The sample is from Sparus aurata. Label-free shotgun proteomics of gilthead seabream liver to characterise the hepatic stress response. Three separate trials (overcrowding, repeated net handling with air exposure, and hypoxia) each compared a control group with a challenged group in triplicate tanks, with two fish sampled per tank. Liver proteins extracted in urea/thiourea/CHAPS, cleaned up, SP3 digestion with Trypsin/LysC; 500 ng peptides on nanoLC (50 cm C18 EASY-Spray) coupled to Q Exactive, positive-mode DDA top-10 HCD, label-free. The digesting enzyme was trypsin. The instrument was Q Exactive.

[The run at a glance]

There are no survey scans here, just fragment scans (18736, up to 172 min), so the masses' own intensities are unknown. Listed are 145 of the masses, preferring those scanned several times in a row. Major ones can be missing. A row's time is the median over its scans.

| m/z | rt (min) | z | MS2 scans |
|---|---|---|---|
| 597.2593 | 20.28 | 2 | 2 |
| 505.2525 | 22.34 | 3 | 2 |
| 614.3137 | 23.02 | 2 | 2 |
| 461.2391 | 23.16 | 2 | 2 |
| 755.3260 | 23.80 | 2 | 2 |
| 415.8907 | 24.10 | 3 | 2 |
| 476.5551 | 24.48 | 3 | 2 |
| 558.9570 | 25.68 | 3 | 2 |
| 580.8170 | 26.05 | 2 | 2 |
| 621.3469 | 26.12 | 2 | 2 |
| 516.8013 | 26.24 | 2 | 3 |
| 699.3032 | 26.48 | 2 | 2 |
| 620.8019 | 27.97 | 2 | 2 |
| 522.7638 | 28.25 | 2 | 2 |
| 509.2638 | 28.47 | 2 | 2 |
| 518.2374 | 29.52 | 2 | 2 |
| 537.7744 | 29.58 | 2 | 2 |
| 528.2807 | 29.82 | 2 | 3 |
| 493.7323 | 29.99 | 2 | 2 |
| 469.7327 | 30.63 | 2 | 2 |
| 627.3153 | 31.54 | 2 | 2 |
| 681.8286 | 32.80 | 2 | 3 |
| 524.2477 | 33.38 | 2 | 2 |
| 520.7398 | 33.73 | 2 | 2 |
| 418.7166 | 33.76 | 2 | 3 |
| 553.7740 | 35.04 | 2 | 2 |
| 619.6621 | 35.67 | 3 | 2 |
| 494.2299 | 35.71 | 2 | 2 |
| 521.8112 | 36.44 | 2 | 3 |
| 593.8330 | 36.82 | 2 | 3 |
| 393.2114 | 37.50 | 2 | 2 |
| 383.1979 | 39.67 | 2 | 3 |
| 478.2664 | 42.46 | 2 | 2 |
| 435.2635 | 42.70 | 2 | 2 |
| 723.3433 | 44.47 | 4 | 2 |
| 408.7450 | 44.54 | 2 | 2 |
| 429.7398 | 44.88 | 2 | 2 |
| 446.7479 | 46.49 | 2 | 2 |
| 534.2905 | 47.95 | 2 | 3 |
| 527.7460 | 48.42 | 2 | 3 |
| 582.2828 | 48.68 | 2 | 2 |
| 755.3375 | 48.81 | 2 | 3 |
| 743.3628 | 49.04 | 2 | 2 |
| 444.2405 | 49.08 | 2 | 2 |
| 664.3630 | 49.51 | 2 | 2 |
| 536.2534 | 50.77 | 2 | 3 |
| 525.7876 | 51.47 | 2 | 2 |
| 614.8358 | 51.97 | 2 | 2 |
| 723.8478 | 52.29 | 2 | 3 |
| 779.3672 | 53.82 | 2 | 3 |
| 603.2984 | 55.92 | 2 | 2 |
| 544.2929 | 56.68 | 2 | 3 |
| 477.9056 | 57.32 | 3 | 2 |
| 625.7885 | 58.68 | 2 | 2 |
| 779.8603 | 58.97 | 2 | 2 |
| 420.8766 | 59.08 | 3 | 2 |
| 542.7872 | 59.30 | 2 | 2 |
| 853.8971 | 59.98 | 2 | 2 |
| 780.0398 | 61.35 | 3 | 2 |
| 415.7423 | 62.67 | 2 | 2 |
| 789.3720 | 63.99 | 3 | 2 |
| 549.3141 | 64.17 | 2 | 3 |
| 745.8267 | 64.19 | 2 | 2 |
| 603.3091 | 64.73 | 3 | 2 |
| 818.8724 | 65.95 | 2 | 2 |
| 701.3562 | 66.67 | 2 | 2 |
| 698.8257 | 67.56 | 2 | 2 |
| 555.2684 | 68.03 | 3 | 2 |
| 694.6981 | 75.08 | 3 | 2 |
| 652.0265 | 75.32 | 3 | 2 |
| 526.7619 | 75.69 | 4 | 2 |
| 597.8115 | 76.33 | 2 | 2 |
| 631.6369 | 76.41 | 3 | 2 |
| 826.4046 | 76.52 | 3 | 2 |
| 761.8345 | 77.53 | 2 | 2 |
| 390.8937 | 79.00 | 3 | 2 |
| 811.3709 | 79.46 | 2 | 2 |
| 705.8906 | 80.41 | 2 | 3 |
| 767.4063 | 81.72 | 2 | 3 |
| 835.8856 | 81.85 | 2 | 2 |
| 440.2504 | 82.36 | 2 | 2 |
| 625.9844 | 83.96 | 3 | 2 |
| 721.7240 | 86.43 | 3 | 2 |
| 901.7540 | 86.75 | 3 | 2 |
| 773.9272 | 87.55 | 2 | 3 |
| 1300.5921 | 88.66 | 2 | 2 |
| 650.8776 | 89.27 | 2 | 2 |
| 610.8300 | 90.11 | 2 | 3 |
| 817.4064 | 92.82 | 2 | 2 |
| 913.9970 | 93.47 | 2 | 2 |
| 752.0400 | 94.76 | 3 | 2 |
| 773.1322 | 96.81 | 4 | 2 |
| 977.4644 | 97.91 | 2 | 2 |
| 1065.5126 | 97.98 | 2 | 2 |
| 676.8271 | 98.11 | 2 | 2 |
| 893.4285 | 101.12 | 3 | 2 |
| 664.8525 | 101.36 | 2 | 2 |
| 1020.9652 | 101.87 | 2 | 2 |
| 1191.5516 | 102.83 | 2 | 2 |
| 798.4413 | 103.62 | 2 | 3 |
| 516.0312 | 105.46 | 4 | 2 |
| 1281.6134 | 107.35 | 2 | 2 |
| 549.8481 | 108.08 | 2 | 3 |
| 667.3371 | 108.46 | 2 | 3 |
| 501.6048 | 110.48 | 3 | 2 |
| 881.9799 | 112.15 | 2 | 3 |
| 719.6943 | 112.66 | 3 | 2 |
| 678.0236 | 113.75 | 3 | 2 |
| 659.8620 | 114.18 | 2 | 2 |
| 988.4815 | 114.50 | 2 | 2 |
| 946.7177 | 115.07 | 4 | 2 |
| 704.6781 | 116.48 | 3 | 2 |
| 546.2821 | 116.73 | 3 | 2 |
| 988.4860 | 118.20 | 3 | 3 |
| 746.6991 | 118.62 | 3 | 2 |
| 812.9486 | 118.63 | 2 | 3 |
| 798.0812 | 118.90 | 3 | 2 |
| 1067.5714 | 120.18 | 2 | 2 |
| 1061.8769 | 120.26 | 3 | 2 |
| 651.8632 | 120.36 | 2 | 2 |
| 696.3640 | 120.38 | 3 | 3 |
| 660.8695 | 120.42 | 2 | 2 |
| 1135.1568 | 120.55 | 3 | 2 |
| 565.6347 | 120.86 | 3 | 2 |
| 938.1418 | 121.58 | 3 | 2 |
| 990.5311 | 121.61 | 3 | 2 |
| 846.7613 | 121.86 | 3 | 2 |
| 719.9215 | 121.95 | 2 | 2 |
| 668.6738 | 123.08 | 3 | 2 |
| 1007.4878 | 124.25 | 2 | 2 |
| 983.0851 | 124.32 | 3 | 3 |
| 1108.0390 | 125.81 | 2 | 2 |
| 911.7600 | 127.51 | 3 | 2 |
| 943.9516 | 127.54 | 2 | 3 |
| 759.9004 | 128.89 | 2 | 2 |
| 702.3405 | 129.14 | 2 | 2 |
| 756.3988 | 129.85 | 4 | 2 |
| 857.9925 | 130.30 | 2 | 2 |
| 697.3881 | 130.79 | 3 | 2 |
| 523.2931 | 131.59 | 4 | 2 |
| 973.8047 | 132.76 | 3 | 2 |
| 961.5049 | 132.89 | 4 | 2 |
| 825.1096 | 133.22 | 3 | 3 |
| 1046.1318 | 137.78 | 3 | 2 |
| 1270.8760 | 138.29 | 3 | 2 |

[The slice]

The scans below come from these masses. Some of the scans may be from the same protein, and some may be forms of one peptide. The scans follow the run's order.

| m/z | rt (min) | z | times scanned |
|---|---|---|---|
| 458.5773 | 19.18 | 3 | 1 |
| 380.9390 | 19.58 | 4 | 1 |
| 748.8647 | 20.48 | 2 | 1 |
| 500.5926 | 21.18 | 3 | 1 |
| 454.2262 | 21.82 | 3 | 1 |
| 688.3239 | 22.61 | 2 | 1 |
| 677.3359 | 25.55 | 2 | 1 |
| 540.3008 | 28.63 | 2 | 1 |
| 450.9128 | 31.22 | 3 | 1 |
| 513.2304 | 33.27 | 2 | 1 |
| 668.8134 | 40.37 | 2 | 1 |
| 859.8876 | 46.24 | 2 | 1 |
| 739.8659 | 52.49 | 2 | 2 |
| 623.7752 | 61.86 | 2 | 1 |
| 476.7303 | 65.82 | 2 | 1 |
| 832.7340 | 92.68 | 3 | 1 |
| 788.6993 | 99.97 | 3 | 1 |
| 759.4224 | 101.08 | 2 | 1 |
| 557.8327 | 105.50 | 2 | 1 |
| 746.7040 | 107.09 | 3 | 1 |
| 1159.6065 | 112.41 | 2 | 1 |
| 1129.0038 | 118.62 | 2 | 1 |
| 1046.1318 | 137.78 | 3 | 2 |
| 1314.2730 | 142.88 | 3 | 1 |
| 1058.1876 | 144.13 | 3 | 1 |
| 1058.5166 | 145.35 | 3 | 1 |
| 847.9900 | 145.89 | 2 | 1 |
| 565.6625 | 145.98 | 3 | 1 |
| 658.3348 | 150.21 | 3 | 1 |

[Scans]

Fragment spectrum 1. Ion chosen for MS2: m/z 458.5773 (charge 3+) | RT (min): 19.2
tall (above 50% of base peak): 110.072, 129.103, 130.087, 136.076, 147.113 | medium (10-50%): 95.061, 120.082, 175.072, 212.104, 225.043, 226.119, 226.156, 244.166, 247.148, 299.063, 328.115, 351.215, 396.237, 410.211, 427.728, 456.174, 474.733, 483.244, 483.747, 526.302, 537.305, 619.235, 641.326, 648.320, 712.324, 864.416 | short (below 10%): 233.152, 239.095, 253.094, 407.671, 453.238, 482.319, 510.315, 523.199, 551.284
Top candidate: RKPQPDDQYVK
How sure: 90%
From: a variant or close relative of Glutathione S-transferase (LOC115596412, A0A671YM61)
Assignments: 129.103 = y1-H2O | 130.087 = y1-NH3 | 136.076 = imm Y | 147.113 = y1 | 247.148 = b4-NH3^2 | 328.115 = internal-PDD | 410.211 = b7-H2O^2 | 456.174 = internal-QPDD | 474.733 = b8-NH3^2 | 482.319 = a4 | 483.244 = b8^2 | 510.315 = b4 | 537.305 = y4 | 619.235 = internal-PDDQY | 864.416 = y7

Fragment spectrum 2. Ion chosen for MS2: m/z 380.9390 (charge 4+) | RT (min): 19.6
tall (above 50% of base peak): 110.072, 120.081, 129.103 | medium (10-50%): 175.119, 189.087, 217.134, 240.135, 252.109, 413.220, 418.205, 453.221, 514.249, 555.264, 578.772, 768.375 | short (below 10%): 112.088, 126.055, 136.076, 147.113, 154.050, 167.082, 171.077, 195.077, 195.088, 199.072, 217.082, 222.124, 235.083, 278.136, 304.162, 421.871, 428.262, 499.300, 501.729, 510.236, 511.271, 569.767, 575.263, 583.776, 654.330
Top candidate: EKPFNHNVHNER
How sure: 99%
From: Elastase-1-like (LOC115570425, A0A671XNM8)
Assignments: 110.072 = imm H | 112.088 = imm R-NH3 | 120.081 = imm F | 175.119 = y1 | 240.135 = b2-H2O | 252.109 = internal-NH | 278.136 = y4^2 | 304.162 = y2 | 418.205 = y3 | 421.871 = y10^3 | 453.221 = y7^2 | 501.729 = y8-NH3^2 | 555.264 = y4 | 575.263 = y9-NH3^2 | 583.776 = y9^2 | 654.330 = y5 | 768.375 = y6

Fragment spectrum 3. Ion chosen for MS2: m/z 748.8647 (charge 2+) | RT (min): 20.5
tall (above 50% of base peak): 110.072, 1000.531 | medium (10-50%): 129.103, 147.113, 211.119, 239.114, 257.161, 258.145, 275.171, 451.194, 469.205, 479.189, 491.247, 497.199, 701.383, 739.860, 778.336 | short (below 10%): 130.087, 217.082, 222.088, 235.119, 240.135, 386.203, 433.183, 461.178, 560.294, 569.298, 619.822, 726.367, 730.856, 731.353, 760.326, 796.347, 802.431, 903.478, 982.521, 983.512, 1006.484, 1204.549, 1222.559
Top candidate: EETHPTTPISEQK
How sure: 99%
From: DNA-(apurinic or apyrimidinic site) lyase (rps3, A0A671UC86)
Assignments: 110.072 = imm H | 129.103 = y1-H2O | 130.087 = y1-NH3 | 147.113 = y1 | 211.119 = internal-TH-CO | 217.082 = internal-SE | 235.119 = internal-HP | 239.114 = internal-TH | 257.161 = y2-H2O | 258.145 = y2-NH3 | 275.171 = y2 | 386.203 = y3-H2O | 469.205 = a4 | 479.189 = b4-H2O | 491.247 = y4 | 497.199 = b4 | 560.294 = y10-H2O^2 | 569.298 = y10^2 | 619.822 = y11^2 | 701.383 = y6 | 739.860 = prec-H2O^2 | 778.336 = b7-H2O | 796.347 = b7 | 802.431 = y7 | 903.478 = y8 | 982.521 = y9-H2O | 983.512 = y9-NH3 | 1000.531 = y9 | 1006.484 = b9 | 1204.549 = b11-H2O | 1222.559 = b11

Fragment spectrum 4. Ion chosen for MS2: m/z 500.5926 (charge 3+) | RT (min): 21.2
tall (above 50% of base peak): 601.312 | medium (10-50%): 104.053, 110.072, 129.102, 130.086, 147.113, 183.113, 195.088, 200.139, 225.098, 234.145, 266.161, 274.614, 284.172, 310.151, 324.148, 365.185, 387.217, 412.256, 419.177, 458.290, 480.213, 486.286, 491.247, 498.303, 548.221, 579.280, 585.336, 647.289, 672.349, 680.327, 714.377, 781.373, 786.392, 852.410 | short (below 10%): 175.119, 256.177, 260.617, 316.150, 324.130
Top candidate: RVMVDANESTIHK
How sure: 99%
From: Glycine amidinotransferase (GATM, A0A671XX23)
Assignments: 104.053 = imm M | 110.072 = imm H | 129.102 = y1-H2O | 130.086 = y1-NH3 | 147.113 = y1 | 256.177 = b2 | 266.161 = y2-H2O | 284.172 = y2 | 387.217 = b3 | 458.290 = a4 | 486.286 = b4 | 498.303 = y4 | 585.336 = y5 | 601.312 = b5 | 672.349 = b6 | 714.377 = y6 | 786.392 = b7

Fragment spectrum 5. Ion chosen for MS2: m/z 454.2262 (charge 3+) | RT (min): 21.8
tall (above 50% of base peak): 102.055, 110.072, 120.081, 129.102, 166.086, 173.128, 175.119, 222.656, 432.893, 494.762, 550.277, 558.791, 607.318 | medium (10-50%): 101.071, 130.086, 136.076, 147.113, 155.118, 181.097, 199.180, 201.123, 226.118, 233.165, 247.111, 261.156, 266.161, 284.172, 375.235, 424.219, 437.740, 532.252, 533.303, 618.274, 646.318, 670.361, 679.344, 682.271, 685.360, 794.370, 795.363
Top candidate: VM[+15.9949]VDANESTIHK at M+1
How sure: 70%
From: Glycine amidinotransferase (GATM, A0A671XX23), if the peptide is right
Assignments: 102.055 = imm E | 110.072 = imm H | 129.102 = y1-H2O | 130.086 = y1-NH3 | 147.113 = y1 | 247.111 = b2 | 266.161 = y2-H2O | 284.172 = y2 | 532.252 = b5

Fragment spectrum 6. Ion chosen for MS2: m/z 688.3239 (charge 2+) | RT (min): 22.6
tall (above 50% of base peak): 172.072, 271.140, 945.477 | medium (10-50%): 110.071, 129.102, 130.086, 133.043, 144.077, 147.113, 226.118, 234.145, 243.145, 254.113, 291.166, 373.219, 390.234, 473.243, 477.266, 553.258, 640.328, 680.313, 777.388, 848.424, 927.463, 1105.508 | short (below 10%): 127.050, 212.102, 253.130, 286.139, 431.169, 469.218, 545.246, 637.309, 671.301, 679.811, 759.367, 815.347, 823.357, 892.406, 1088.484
Top candidate: NGVC[+57.0215]PAHYSVGSK
How sure: 99%
From: Small ribosomal subunit protein eS19 (rps19, A0A671WK83)
Assignments: 110.071 = imm H | 129.102 = y1-H2O | 130.086 = y1-NH3 | 133.043 = imm C(cam) | 144.077 = a2 | 147.113 = y1 | 172.072 = b2 | 234.145 = y2 | 243.145 = a3 | 253.130 = b3-H2O | 254.113 = b3-NH3 | 271.140 = b3 | 291.166 = y3 | 390.234 = y4 | 431.169 = b4 | 469.218 = internal-PAHY | 473.243 = y9^2 | 477.266 = y5 | 553.258 = y10^2 | 640.328 = y6 | 679.811 = prec-NH3^2 | 680.313 = prec-NH3^2 13C | 777.388 = y7 | 848.424 = y8 | 927.463 = y9-H2O | 945.477 = y9 | 1088.484 = y10-NH3 | 1105.508 = y10

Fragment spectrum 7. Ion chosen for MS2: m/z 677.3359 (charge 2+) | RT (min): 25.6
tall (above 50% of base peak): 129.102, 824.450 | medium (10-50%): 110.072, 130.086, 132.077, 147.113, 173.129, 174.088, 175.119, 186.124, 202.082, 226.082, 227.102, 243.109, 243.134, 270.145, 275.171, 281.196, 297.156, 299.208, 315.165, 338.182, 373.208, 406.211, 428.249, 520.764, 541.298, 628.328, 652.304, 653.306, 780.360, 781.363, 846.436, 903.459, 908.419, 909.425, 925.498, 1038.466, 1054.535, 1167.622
Top candidate: NQAHGPLTEMGAK
How sure: 99%
From: Cytochrome P450 family 27 subfamily A member 3 (si:dkey-91i10.3, A0A671XTZ6)
Assignments: 110.072 = imm H | 129.102 = y1-H2O | 130.086 = y1-NH3 | 147.113 = y1 | 226.082 = b2-NH3 | 243.109 = b2 | 275.171 = y3 | 406.211 = y4 | 520.764 = y10^2 | 846.436 = y8 | 903.459 = y9
Likely also present: NSIEQQGQEYR, 2+, precursor 676.32. Ions: 175.119 = y1 | 202.082 = b2 | 315.165 = b3 | 338.182 = y2 | 652.304 = y5 | 780.360 = y6 | 908.419 = y7

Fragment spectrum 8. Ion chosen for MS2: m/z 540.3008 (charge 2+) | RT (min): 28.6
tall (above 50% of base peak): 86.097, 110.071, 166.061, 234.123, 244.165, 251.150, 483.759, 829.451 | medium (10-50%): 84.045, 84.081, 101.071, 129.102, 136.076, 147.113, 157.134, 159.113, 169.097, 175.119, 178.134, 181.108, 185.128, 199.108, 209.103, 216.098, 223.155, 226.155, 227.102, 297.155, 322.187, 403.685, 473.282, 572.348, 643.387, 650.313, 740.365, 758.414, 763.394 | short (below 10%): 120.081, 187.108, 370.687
Top candidate: LHADAVNLAR
How sure: 99%
From: Pyruvate carboxylase (PC, A0A671YZ76)
Assignments: 86.097 = imm L/I | 110.071 = imm H | 157.134 = internal-LA-CO | 175.119 = y1 | 181.108 = internal-HA-CO | 185.128 = internal-LA | 209.103 = internal-HA | 223.155 = a2 | 251.150 = b2 | 322.187 = b3 | 473.282 = y4 | 483.759 = y9^2 | 572.348 = y5 | 643.387 = y6 | 758.414 = y7 | 829.451 = y8

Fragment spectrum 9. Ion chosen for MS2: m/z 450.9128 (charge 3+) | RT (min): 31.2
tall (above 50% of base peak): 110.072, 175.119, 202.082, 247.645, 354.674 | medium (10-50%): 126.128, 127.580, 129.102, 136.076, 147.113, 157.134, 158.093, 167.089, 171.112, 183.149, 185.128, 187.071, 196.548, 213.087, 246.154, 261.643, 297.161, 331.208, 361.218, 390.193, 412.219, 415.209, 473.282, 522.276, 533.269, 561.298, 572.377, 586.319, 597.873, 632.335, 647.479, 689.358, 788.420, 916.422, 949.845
Compared with scan 8, the neutral mass is about 271.13 Da heavier. The peaks in common include scan 8's y1 and y4. Shifted by that mass: that scan's b2 to 522.276 (b4 here).
Top candidate: DRLHADAVNLAR
How sure: 99%
From: Pyruvate carboxylase (PC, A0A671YZ76)
Assignments: 110.072 = imm H | 158.093 = y1-NH3 | 175.119 = y1 | 246.154 = y2 | 261.643 = b4^2 | 297.161 = b5^2 | 354.674 = b6^2 | 390.193 = b7^2 | 473.282 = y4 | 522.276 = b4

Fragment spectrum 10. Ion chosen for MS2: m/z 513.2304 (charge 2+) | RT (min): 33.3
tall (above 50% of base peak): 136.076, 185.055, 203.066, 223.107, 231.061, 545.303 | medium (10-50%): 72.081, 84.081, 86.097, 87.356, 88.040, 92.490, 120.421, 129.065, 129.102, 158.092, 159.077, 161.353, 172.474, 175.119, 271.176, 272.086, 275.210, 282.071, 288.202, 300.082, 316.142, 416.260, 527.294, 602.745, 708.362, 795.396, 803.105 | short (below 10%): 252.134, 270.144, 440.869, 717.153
Top candidate: DDSYEQIR
How sure: 99%
From: Proproteinase E-like (LOC115591486, A0A671WL09)
Assignments: 86.097 = imm L/I | 88.040 = a1 | 136.076 = imm Y | 158.092 = y1-NH3 | 175.119 = y1 | 203.066 = a2 | 231.061 = b2 | 271.176 = y2-NH3 | 288.202 = y2 | 300.082 = b3-H2O | 416.260 = y3 | 527.294 = y4-H2O | 545.303 = y4 | 708.362 = y5 | 795.396 = y6

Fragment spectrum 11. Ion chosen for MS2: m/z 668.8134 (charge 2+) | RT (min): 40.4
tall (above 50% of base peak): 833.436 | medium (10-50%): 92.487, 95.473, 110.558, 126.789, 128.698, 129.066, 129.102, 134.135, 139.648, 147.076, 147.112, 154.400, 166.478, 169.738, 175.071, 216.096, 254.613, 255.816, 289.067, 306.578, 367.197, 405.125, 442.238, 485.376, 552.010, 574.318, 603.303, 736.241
Top candidate: SSDDVSTAADQLK
How sure: 90%
From: Collagen type VI alpha 3 chain (COL6A3, A0A671VCD1)
Assignments: 129.102 = y1-H2O | 147.076 = a2 | 147.112 = y1 | 175.071 = b2 | 405.125 = b4 | 574.318 = y5 | 833.436 = y8

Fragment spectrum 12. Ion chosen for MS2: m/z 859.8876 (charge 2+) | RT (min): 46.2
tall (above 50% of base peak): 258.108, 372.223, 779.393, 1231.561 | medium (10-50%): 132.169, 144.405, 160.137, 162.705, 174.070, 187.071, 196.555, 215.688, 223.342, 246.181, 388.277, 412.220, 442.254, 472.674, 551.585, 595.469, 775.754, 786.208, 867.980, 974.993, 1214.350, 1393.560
Top candidate: GEAMVEEGHFAGEEVK
How sure: 90%
From: Spectrin alpha chain, non-erythrocytic 1 (SPTAN1, A0A671Y1K4)
Assignments: 187.071 = b2 | 246.181 = y2 | 258.108 = b3 | 779.393 = y7 | 1231.561 = y11

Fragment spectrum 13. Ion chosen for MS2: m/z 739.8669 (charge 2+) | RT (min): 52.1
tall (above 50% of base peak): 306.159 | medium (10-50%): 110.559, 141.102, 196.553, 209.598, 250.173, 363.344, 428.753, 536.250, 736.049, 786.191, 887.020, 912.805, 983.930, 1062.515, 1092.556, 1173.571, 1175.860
Top candidate: ASLEGTLRDTEMR
How sure: 60%
From: Keratin 18a, tandem duplicate 1 (LOC115585319, A0A671U6B7) (or a close relative), if the peptide is right
Assignments: 306.159 = y2 | 536.250 = y4 | 1173.571 = b11

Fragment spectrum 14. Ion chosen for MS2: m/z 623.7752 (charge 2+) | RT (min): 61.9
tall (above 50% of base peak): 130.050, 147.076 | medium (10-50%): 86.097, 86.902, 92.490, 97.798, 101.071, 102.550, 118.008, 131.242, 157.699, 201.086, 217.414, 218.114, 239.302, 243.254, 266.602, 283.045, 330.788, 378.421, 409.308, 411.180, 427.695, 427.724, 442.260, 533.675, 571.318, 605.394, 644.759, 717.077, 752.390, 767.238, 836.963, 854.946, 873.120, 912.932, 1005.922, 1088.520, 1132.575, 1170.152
Top candidate: EALQDVEDEAQ
How sure: 90%
From: 14-3-3 protein epsilon (YWHAE, A0A671U3Q7)
Assignments: 86.097 = imm L/I | 101.071 = imm Q | 130.050 = y1-NH3 | 147.076 = y1 | 201.086 = b2 | 218.114 = y2

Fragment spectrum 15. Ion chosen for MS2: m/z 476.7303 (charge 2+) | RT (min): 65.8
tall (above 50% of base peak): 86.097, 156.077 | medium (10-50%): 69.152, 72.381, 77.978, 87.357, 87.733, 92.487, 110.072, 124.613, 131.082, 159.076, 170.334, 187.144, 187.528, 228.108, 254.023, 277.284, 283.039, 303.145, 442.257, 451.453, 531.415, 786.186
Top candidate: GTLQSYFH
How sure: 90%
From: Glycine amidinotransferase (GATM, A0A671XX23)
Assignments: 86.097 = imm L/I | 110.072 = imm H | 131.082 = a2 | 156.077 = y1 | 159.076 = b2 | 303.145 = y2

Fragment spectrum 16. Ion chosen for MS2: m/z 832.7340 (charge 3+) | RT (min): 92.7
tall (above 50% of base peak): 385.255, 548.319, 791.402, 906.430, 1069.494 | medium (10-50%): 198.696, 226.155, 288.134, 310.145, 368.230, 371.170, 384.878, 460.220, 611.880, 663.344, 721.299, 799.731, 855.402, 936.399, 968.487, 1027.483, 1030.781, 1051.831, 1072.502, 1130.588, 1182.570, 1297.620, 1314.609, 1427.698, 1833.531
Top candidate: WTTAPKPTMANDLYDQDYPIR
How sure: 99%
From: Glycine amidinotransferase (GATM, A0A671XX23)
Assignments: 226.155 = internal-PK | 288.134 = b2 | 368.230 = y3-NH3 | 371.170 = b3-H2O | 385.255 = y3 | 460.220 = b4 | 548.319 = y4 | 663.344 = y5 | 791.402 = y6 | 906.430 = y7 | 1069.494 = y8 | 1182.570 = y9 | 1314.609 = b12 | 1427.698 = b13

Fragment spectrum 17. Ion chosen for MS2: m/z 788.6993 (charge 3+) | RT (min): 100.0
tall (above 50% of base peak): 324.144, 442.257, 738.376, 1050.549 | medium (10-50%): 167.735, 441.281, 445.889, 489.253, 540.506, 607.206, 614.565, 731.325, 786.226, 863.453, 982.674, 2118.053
Top candidate: HWPFYQQYGGQSFPEDHLK
How sure: 60%
From: Glycine amidinotransferase (GATM, A0A671XX23), if the peptide is right
Assignments: 324.144 = b2 | 731.325 = b5 | 738.376 = y6

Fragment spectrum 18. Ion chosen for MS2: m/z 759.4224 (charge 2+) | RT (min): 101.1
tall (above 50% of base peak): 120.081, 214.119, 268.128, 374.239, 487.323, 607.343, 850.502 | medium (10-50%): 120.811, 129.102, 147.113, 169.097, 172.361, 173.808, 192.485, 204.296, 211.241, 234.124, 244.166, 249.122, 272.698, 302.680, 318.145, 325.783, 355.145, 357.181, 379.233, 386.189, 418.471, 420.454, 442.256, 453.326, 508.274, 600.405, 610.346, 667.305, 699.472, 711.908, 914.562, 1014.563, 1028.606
Top candidate: VNFENNTVILGGLK
How sure: 99%
From: glutamine--fructose-6-phosphate transaminase (isomerizing) (GFPT1, A0A671UJ77)
Assignments: 120.081 = imm F | 129.102 = y1-H2O | 147.113 = y1 | 214.119 = b2 | 374.239 = y4 | 487.323 = y5 | 600.405 = y6 | 699.472 = y7 | 914.562 = y9 | 1028.606 = y10

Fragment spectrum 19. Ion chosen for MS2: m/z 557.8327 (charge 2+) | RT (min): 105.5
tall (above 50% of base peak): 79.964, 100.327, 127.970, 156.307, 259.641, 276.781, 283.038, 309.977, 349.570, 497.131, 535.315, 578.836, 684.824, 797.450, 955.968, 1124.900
Top candidate: GIRPVGRFGR
How sure: 60%
From: Prolactin releasing hormone 2 (A0A671VFL5), if the peptide is right
Assignments: 535.315 = y4

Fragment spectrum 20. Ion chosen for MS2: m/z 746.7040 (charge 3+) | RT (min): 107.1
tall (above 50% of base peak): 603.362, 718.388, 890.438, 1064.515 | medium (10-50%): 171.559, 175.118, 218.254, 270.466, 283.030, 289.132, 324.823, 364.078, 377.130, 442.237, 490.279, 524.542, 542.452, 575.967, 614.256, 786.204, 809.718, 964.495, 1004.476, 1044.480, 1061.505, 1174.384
Top candidate: ITVHPGWTGDLGNGN[+0.9840]DIAIMR
How sure: 90%
From: Elastase-1-like (LOC115570425, A0A671XNM8)
Assignments: 175.118 = y1 | 289.132 = y2-NH3 | 490.279 = y4 | 603.362 = y5 | 614.256 = internal-PGWTGD | 718.388 = y6 | 890.438 = y8 | 1004.476 = y9 | 1044.480 = y10-NH3 | 1061.505 = y10 | 1064.515 = b10

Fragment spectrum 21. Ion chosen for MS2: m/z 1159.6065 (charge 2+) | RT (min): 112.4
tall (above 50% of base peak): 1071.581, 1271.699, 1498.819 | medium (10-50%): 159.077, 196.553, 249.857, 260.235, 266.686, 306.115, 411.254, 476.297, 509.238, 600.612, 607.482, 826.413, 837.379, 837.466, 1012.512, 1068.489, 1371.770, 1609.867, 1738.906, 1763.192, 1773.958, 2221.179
Top candidate: LDSASAFQGAVISPHYDSLLVK
How sure: 60%
From: Pyruvate carboxylase (PC, A0A671YZ76), if the peptide is right
Assignments: 159.077 = internal-SA | 837.466 = y7 | 1071.581 = y9 | 1271.699 = y11 | 1498.819 = y14 | 1609.867 = y15-NH3 | 1773.958 = y16

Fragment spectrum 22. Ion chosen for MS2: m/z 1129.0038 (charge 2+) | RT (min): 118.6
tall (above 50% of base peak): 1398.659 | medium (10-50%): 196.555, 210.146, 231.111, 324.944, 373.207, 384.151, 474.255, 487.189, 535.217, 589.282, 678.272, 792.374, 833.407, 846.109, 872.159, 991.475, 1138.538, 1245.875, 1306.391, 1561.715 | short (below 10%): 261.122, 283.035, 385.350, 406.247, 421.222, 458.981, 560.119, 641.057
Top candidate: FTSGSSEYPYFGTMLDTPEK
How sure: 90%
From: Transferrin receptor protein 1 (LOC115573414, A0A671UQF5)
Assignments: 231.111 = b2-H2O | 261.122 = internal-YP | 373.207 = y3 | 474.255 = y4 | 589.282 = y5 | 678.272 = b7-H2O | 833.407 = y7 | 991.475 = y9 | 1138.538 = y10 | 1398.659 = y12 | 1561.715 = y13

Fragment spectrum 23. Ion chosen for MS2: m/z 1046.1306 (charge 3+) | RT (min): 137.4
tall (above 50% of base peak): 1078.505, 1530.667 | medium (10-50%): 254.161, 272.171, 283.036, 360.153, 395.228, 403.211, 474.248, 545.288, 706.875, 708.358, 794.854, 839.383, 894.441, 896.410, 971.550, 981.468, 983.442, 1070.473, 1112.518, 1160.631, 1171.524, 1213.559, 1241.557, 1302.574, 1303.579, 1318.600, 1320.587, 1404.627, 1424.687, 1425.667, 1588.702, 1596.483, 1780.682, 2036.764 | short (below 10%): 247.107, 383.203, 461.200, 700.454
Top candidate: RPEPLDWSMEYTTPDFTSSGMYAAMPR
How sure: 99%
From: Glycine amidinotransferase (GATM, A0A671XX23)
Assignments: 254.161 = b2 | 272.171 = y2 | 360.153 = internal-PDF | 383.203 = b3 | 403.211 = y3 | 461.200 = internal-TPDF | 474.248 = y4 | 545.288 = y5 | 794.854 = b13-H2O^2 | 839.383 = y7 | 894.441 = b7 | 896.410 = y8 | 981.468 = b8 | 983.442 = y9 | 1070.473 = y10 | 1112.518 = b9 | 1171.524 = y11 | 1213.559 = a10 | 1241.557 = b10 | 1318.600 = y12 | 1404.627 = b11 | 1530.667 = y14 | 1588.702 = b13-H2O

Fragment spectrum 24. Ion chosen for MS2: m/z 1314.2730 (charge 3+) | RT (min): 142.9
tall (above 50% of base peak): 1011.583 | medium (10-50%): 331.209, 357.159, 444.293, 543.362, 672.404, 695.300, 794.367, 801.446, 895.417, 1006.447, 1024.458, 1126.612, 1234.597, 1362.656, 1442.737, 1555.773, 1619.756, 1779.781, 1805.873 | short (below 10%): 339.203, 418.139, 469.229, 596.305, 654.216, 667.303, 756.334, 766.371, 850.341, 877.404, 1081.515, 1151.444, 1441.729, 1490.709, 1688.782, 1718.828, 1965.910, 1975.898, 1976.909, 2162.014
Top candidate: ALDEEHVTEPLQQEC[+57.0215]PVC[+57.0215]SYNEWDPLEEVIVGR
How sure: 99%
From: Glycine amidinotransferase (GATM, A0A671XX23)
Assignments: 331.209 = y3 | 339.203 = internal-PLQ | 357.159 = internal-C[+57.0215]PV | 418.139 = internal-QEC[+57.0215] | 444.293 = y4 | 469.229 = internal-PLEE | 543.362 = y5 | 596.305 = internal-PLQQE | 667.303 = a6 | 672.404 = y6 | 695.300 = b6 | 756.334 = internal-PLQQEC[+57.0215] | 766.371 = a7 | 794.367 = b7 | 801.446 = y7 | 877.404 = b8-H2O | 895.417 = b8 | 1006.447 = b9-H2O | 1011.583 = y9 | 1024.458 = b9 | 1081.515 = y18^2 | 1126.612 = y10 | 1234.597 = b11 | 1362.656 = b12 | 1441.729 = y12 | 1442.737 = y12 13C | 1490.709 = b13 | 1555.773 = y13 | 1619.756 = b14 | 1718.828 = y14 | 1779.781 = b15 | 1805.873 = y15 | 1965.910 = y16 | 1975.898 = b17 | 1976.909 = b17 13C | 2162.014 = y18

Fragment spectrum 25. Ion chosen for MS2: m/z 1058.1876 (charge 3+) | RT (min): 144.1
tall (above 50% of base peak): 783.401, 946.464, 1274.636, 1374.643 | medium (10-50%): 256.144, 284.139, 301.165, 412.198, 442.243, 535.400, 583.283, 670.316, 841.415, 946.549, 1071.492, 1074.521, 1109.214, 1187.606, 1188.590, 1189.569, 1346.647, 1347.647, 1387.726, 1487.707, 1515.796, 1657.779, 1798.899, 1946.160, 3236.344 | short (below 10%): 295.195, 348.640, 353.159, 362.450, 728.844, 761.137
Top candidate: VVNGEDARPYSWPWQISLQYLSGSTYR
How sure: 90%
From: Proproteinase E-like (LOC115591486, A0A671WL09)
Assignments: 256.144 = internal-WP-CO | 284.139 = internal-WP | 412.198 = internal-PWQ | 583.283 = y5 | 670.316 = y6 | 783.401 = y7 | 841.415 = b8 | 946.464 = y8 | 1074.521 = y9 | 1187.606 = y10 | 1274.636 = y11 | 1346.647 = a12 | 1347.647 = a12 13C | 1374.643 = b12 | 1387.726 = y12 | 1487.707 = y25^2 | 1657.779 = b14 | 1798.899 = y15

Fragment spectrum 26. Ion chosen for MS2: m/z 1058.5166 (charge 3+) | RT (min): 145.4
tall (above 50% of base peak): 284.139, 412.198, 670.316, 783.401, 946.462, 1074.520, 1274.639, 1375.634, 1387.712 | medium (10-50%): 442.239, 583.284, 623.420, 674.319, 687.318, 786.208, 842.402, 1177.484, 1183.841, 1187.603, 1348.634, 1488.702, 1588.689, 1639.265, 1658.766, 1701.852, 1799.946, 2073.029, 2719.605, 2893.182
Against scan 25, this peptide measures about 0.99 Da heavier. Recurring here: scan 25's y5, y6, y7, y8, y9, y10, y11 and y12. Shifted by that mass: that scan's b8 to 842.402, b12 to 1375.634, b14 to 1658.766.
Top candidate: VVN[+0.9840]GEDARPYSWPWQISLQYLSGSTYR
How sure: 80%
From: Proproteinase E-like (LOC115591486, A0A671WL09), if the peptide is right
Assignments: 284.139 = internal-WP | 412.198 = internal-PWQ | 583.284 = y5 | 670.316 = y6 | 783.401 = y7 | 842.402 = b8 | 946.462 = y8 | 1074.520 = y9 | 1187.603 = y10 | 1274.639 = y11 | 1375.634 = b12 | 1387.712 = y12 | 1658.766 = b14 | 1701.852 = y14

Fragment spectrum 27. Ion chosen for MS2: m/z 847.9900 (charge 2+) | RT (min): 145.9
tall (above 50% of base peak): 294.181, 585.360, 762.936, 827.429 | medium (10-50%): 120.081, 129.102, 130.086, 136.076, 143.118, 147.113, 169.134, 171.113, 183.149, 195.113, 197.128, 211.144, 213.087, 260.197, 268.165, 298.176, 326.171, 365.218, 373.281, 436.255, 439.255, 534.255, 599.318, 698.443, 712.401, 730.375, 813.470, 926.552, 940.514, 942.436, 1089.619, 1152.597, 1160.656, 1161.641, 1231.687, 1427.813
Top candidate: GLPPVAAYLDIPDIIK
How sure: 99%
From: Pyruvate carboxylase (PC, A0A671YZ76)
Assignments: 129.102 = y1-H2O | 130.086 = y1-NH3 | 136.076 = imm Y | 143.118 = a2 | 147.113 = y1 | 169.134 = internal-PV-CO | 171.113 = b2 | 183.149 = internal-LP-CO | 195.113 = internal-PP | 197.128 = internal-PV | 211.144 = internal-LP | 213.087 = internal-PD | 260.197 = y2 | 268.165 = b3 | 294.181 = internal-PPV | 326.171 = internal-DIP | 365.218 = b4 | 373.281 = y3 | 436.255 = internal-PPVAA | 439.255 = internal-LDIP | 585.360 = y5 | 599.318 = internal-PPVAAY | 698.443 = y6 | 762.936 = y14^2 | 813.470 = y7 | 926.552 = y8 | 1089.619 = y9 | 1160.656 = y10 | 1231.687 = y11 | 1427.813 = y13

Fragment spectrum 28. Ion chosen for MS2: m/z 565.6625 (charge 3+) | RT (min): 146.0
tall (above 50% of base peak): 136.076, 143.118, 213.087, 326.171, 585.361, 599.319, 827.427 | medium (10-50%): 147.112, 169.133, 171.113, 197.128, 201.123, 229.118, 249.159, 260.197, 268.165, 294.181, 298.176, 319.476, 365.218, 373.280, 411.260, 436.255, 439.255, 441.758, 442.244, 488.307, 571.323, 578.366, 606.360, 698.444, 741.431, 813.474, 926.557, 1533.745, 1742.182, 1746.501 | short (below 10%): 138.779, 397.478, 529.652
The same neutral mass as scan 27, in a different charge state and at about the same time. Recurring here: scan 27's b4, y1, y2, y3, y5, y6, y7 and y8.
Top candidate: GLPPVAAYLDIPDIIK
How sure: 99%
From: Pyruvate carboxylase (PC, A0A671YZ76)
Assignments: 136.076 = imm Y | 143.118 = a2 | 147.112 = y1 | 169.133 = internal-PV-CO | 171.113 = b2 | 197.128 = internal-PV | 201.123 = internal-LD-CO | 213.087 = internal-PD | 229.118 = internal-LD | 260.197 = y2 | 268.165 = b3 | 294.181 = internal-PPV | 326.171 = internal-DIP | 365.218 = b4 | 373.280 = y3 | 436.255 = internal-PPVAA | 439.255 = internal-LDIP | 488.307 = y4 | 578.366 = a7 | 585.361 = y5 | 599.319 = internal-PPVAAY | 606.360 = b7 | 698.444 = y6 | 813.474 = y7 | 926.557 = y8

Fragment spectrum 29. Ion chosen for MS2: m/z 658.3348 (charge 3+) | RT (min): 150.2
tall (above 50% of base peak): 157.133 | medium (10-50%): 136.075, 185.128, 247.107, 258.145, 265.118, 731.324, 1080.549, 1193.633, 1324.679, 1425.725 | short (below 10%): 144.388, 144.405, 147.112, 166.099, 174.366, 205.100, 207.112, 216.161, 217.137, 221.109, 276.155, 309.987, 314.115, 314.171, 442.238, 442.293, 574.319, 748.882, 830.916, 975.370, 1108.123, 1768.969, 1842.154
Top candidate: AIEYATMIEDLQALLEK plus a sodium ion in place of a proton (+21.982 Da), site not determined
How sure: 90%
From: Carboxypeptidase A1 (CPA1, A0A671V097)
Assignments: 136.075 = imm Y | 147.112 = y1 | 157.133 = a2 | 185.128 = b2 | 247.107 = internal-IE[+21.9819]-H2O | 258.145 = y2-H2O | 265.118 = internal-IE[+21.9819] | 276.155 = y2 | 314.171 = b3 | 748.882 = y13^2 | 1080.549 = y9 | 1193.633 = y10 | 1324.679 = y11 | 1425.725 = y12

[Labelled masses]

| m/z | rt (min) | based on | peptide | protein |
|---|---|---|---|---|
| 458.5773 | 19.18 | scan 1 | RKPQPDDQYVK | a variant or close relative of Glutathione S-transferase (A0A671YM61) |
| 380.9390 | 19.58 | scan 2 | EKPFNHNVHNER | Elastase-1-like (A0A671XNM8) |
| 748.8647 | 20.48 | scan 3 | EETHPTTPISEQK | rps3 |
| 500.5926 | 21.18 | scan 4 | RVMVDANESTIHK | GATM |
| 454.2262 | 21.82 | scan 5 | VM[+15.9949]VDANESTIHK at M+1 (uncertain) | GATM, if the peptide is right |
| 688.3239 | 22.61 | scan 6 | NGVC[+57.0215]PAHYSVGSK | rps19 |
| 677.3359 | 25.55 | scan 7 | NQAHGPLTEMGAK | si:dkey-91i10.3 |
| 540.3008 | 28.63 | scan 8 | LHADAVNLAR | Pyruvate carboxylase (A0A671YZ76) |
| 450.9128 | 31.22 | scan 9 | DRLHADAVNLAR | Pyruvate carboxylase (A0A671YZ76) |
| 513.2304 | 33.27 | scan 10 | DDSYEQIR | Proproteinase E-like (A0A671WL09) |
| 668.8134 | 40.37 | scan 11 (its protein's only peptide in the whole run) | SSDDVSTAADQLK | COL6A3 (rests on one peptide) |
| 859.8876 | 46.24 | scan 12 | GEAMVEEGHFAGEEVK | SPTAN1 |
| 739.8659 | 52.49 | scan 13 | ASLEGTLRDTEMR (uncertain) | Keratin 18a, tandem duplicate 1 (A0A671U6B7) (or a close relative), if the peptide is right |
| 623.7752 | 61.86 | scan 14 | EALQDVEDEAQ | YWHAE |
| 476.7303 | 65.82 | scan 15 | GTLQSYFH | GATM |
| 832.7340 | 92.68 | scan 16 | WTTAPKPTMANDLYDQDYPIR | GATM |
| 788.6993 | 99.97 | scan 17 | HWPFYQQYGGQSFPEDHLK (uncertain) | GATM, if the peptide is right |
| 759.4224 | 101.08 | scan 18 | VNFENNTVILGGLK | GFPT1 |
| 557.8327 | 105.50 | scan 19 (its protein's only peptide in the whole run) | GIRPVGRFGR (uncertain) | Prolactin releasing hormone 2 (A0A671VFL5), if the peptide is right (rests on one peptide) |
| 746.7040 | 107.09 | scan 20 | ITVHPGWTGDLGNGN[+0.9840]DIAIMR | Elastase-1-like (A0A671XNM8) |
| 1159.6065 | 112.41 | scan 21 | LDSASAFQGAVISPHYDSLLVK (uncertain) | Pyruvate carboxylase (A0A671YZ76), if the peptide is right |
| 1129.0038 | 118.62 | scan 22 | FTSGSSEYPYFGTMLDTPEK | Transferrin receptor protein 1 (A0A671UQF5) |
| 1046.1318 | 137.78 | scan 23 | RPEPLDWSMEYTTPDFTSSGMYAAMPR | GATM |
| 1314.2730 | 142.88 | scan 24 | ALDEEHVTEPLQQEC[+57.0215]PVC[+57.0215]SYNEWDPLEEVIVGR | GATM |
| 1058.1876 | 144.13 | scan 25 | VVNGEDARPYSWPWQISLQYLSGSTYR | Proproteinase E-like (A0A671WL09) |
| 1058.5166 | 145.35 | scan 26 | VVN[+0.9840]GEDARPYSWPWQISLQYLSGSTYR (uncertain) | Proproteinase E-like (A0A671WL09), if the peptide is right |
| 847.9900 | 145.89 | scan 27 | GLPPVAAYLDIPDIIK | Pyruvate carboxylase (A0A671YZ76) |
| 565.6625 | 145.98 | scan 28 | GLPPVAAYLDIPDIIK | Pyruvate carboxylase (A0A671YZ76) |
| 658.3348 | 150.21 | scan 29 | AIEYATMIEDLQALLEK and a sodium ion in place of a proton (+21.982 Da), position not fixed by the fragments | CPA1 |

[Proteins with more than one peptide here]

- Scans 2 and 20: 2 peptides of Elastase-1-like (LOC115570425, A0A671XNM8). These scans cover residues 28-39 and 120-140 of its 279 residues.
- Scans 4, 15, 16, 23 and 24: 5 peptides of Glycine amidinotransferase (GATM, A0A671XX23). These scans cover residues 50-82, 143-169, 210-230, 369-381 and 416-423 of its 423 residues. Scans 5 and 17 may belong here too.
- Scans 8, 9, 27 and 28: 3 peptides of Pyruvate carboxylase (PC, A0A671YZ76). These scans cover residues 96-111 and 296-307 of its 1186 residues. Scan 21 may belong here too.
- Scans 10 and 25: 2 peptides of Proproteinase E-like (LOC115591486, A0A671WL09). These scans cover residues 29-55 and 92-99 of its 267 residues. Scan 26 may belong here too.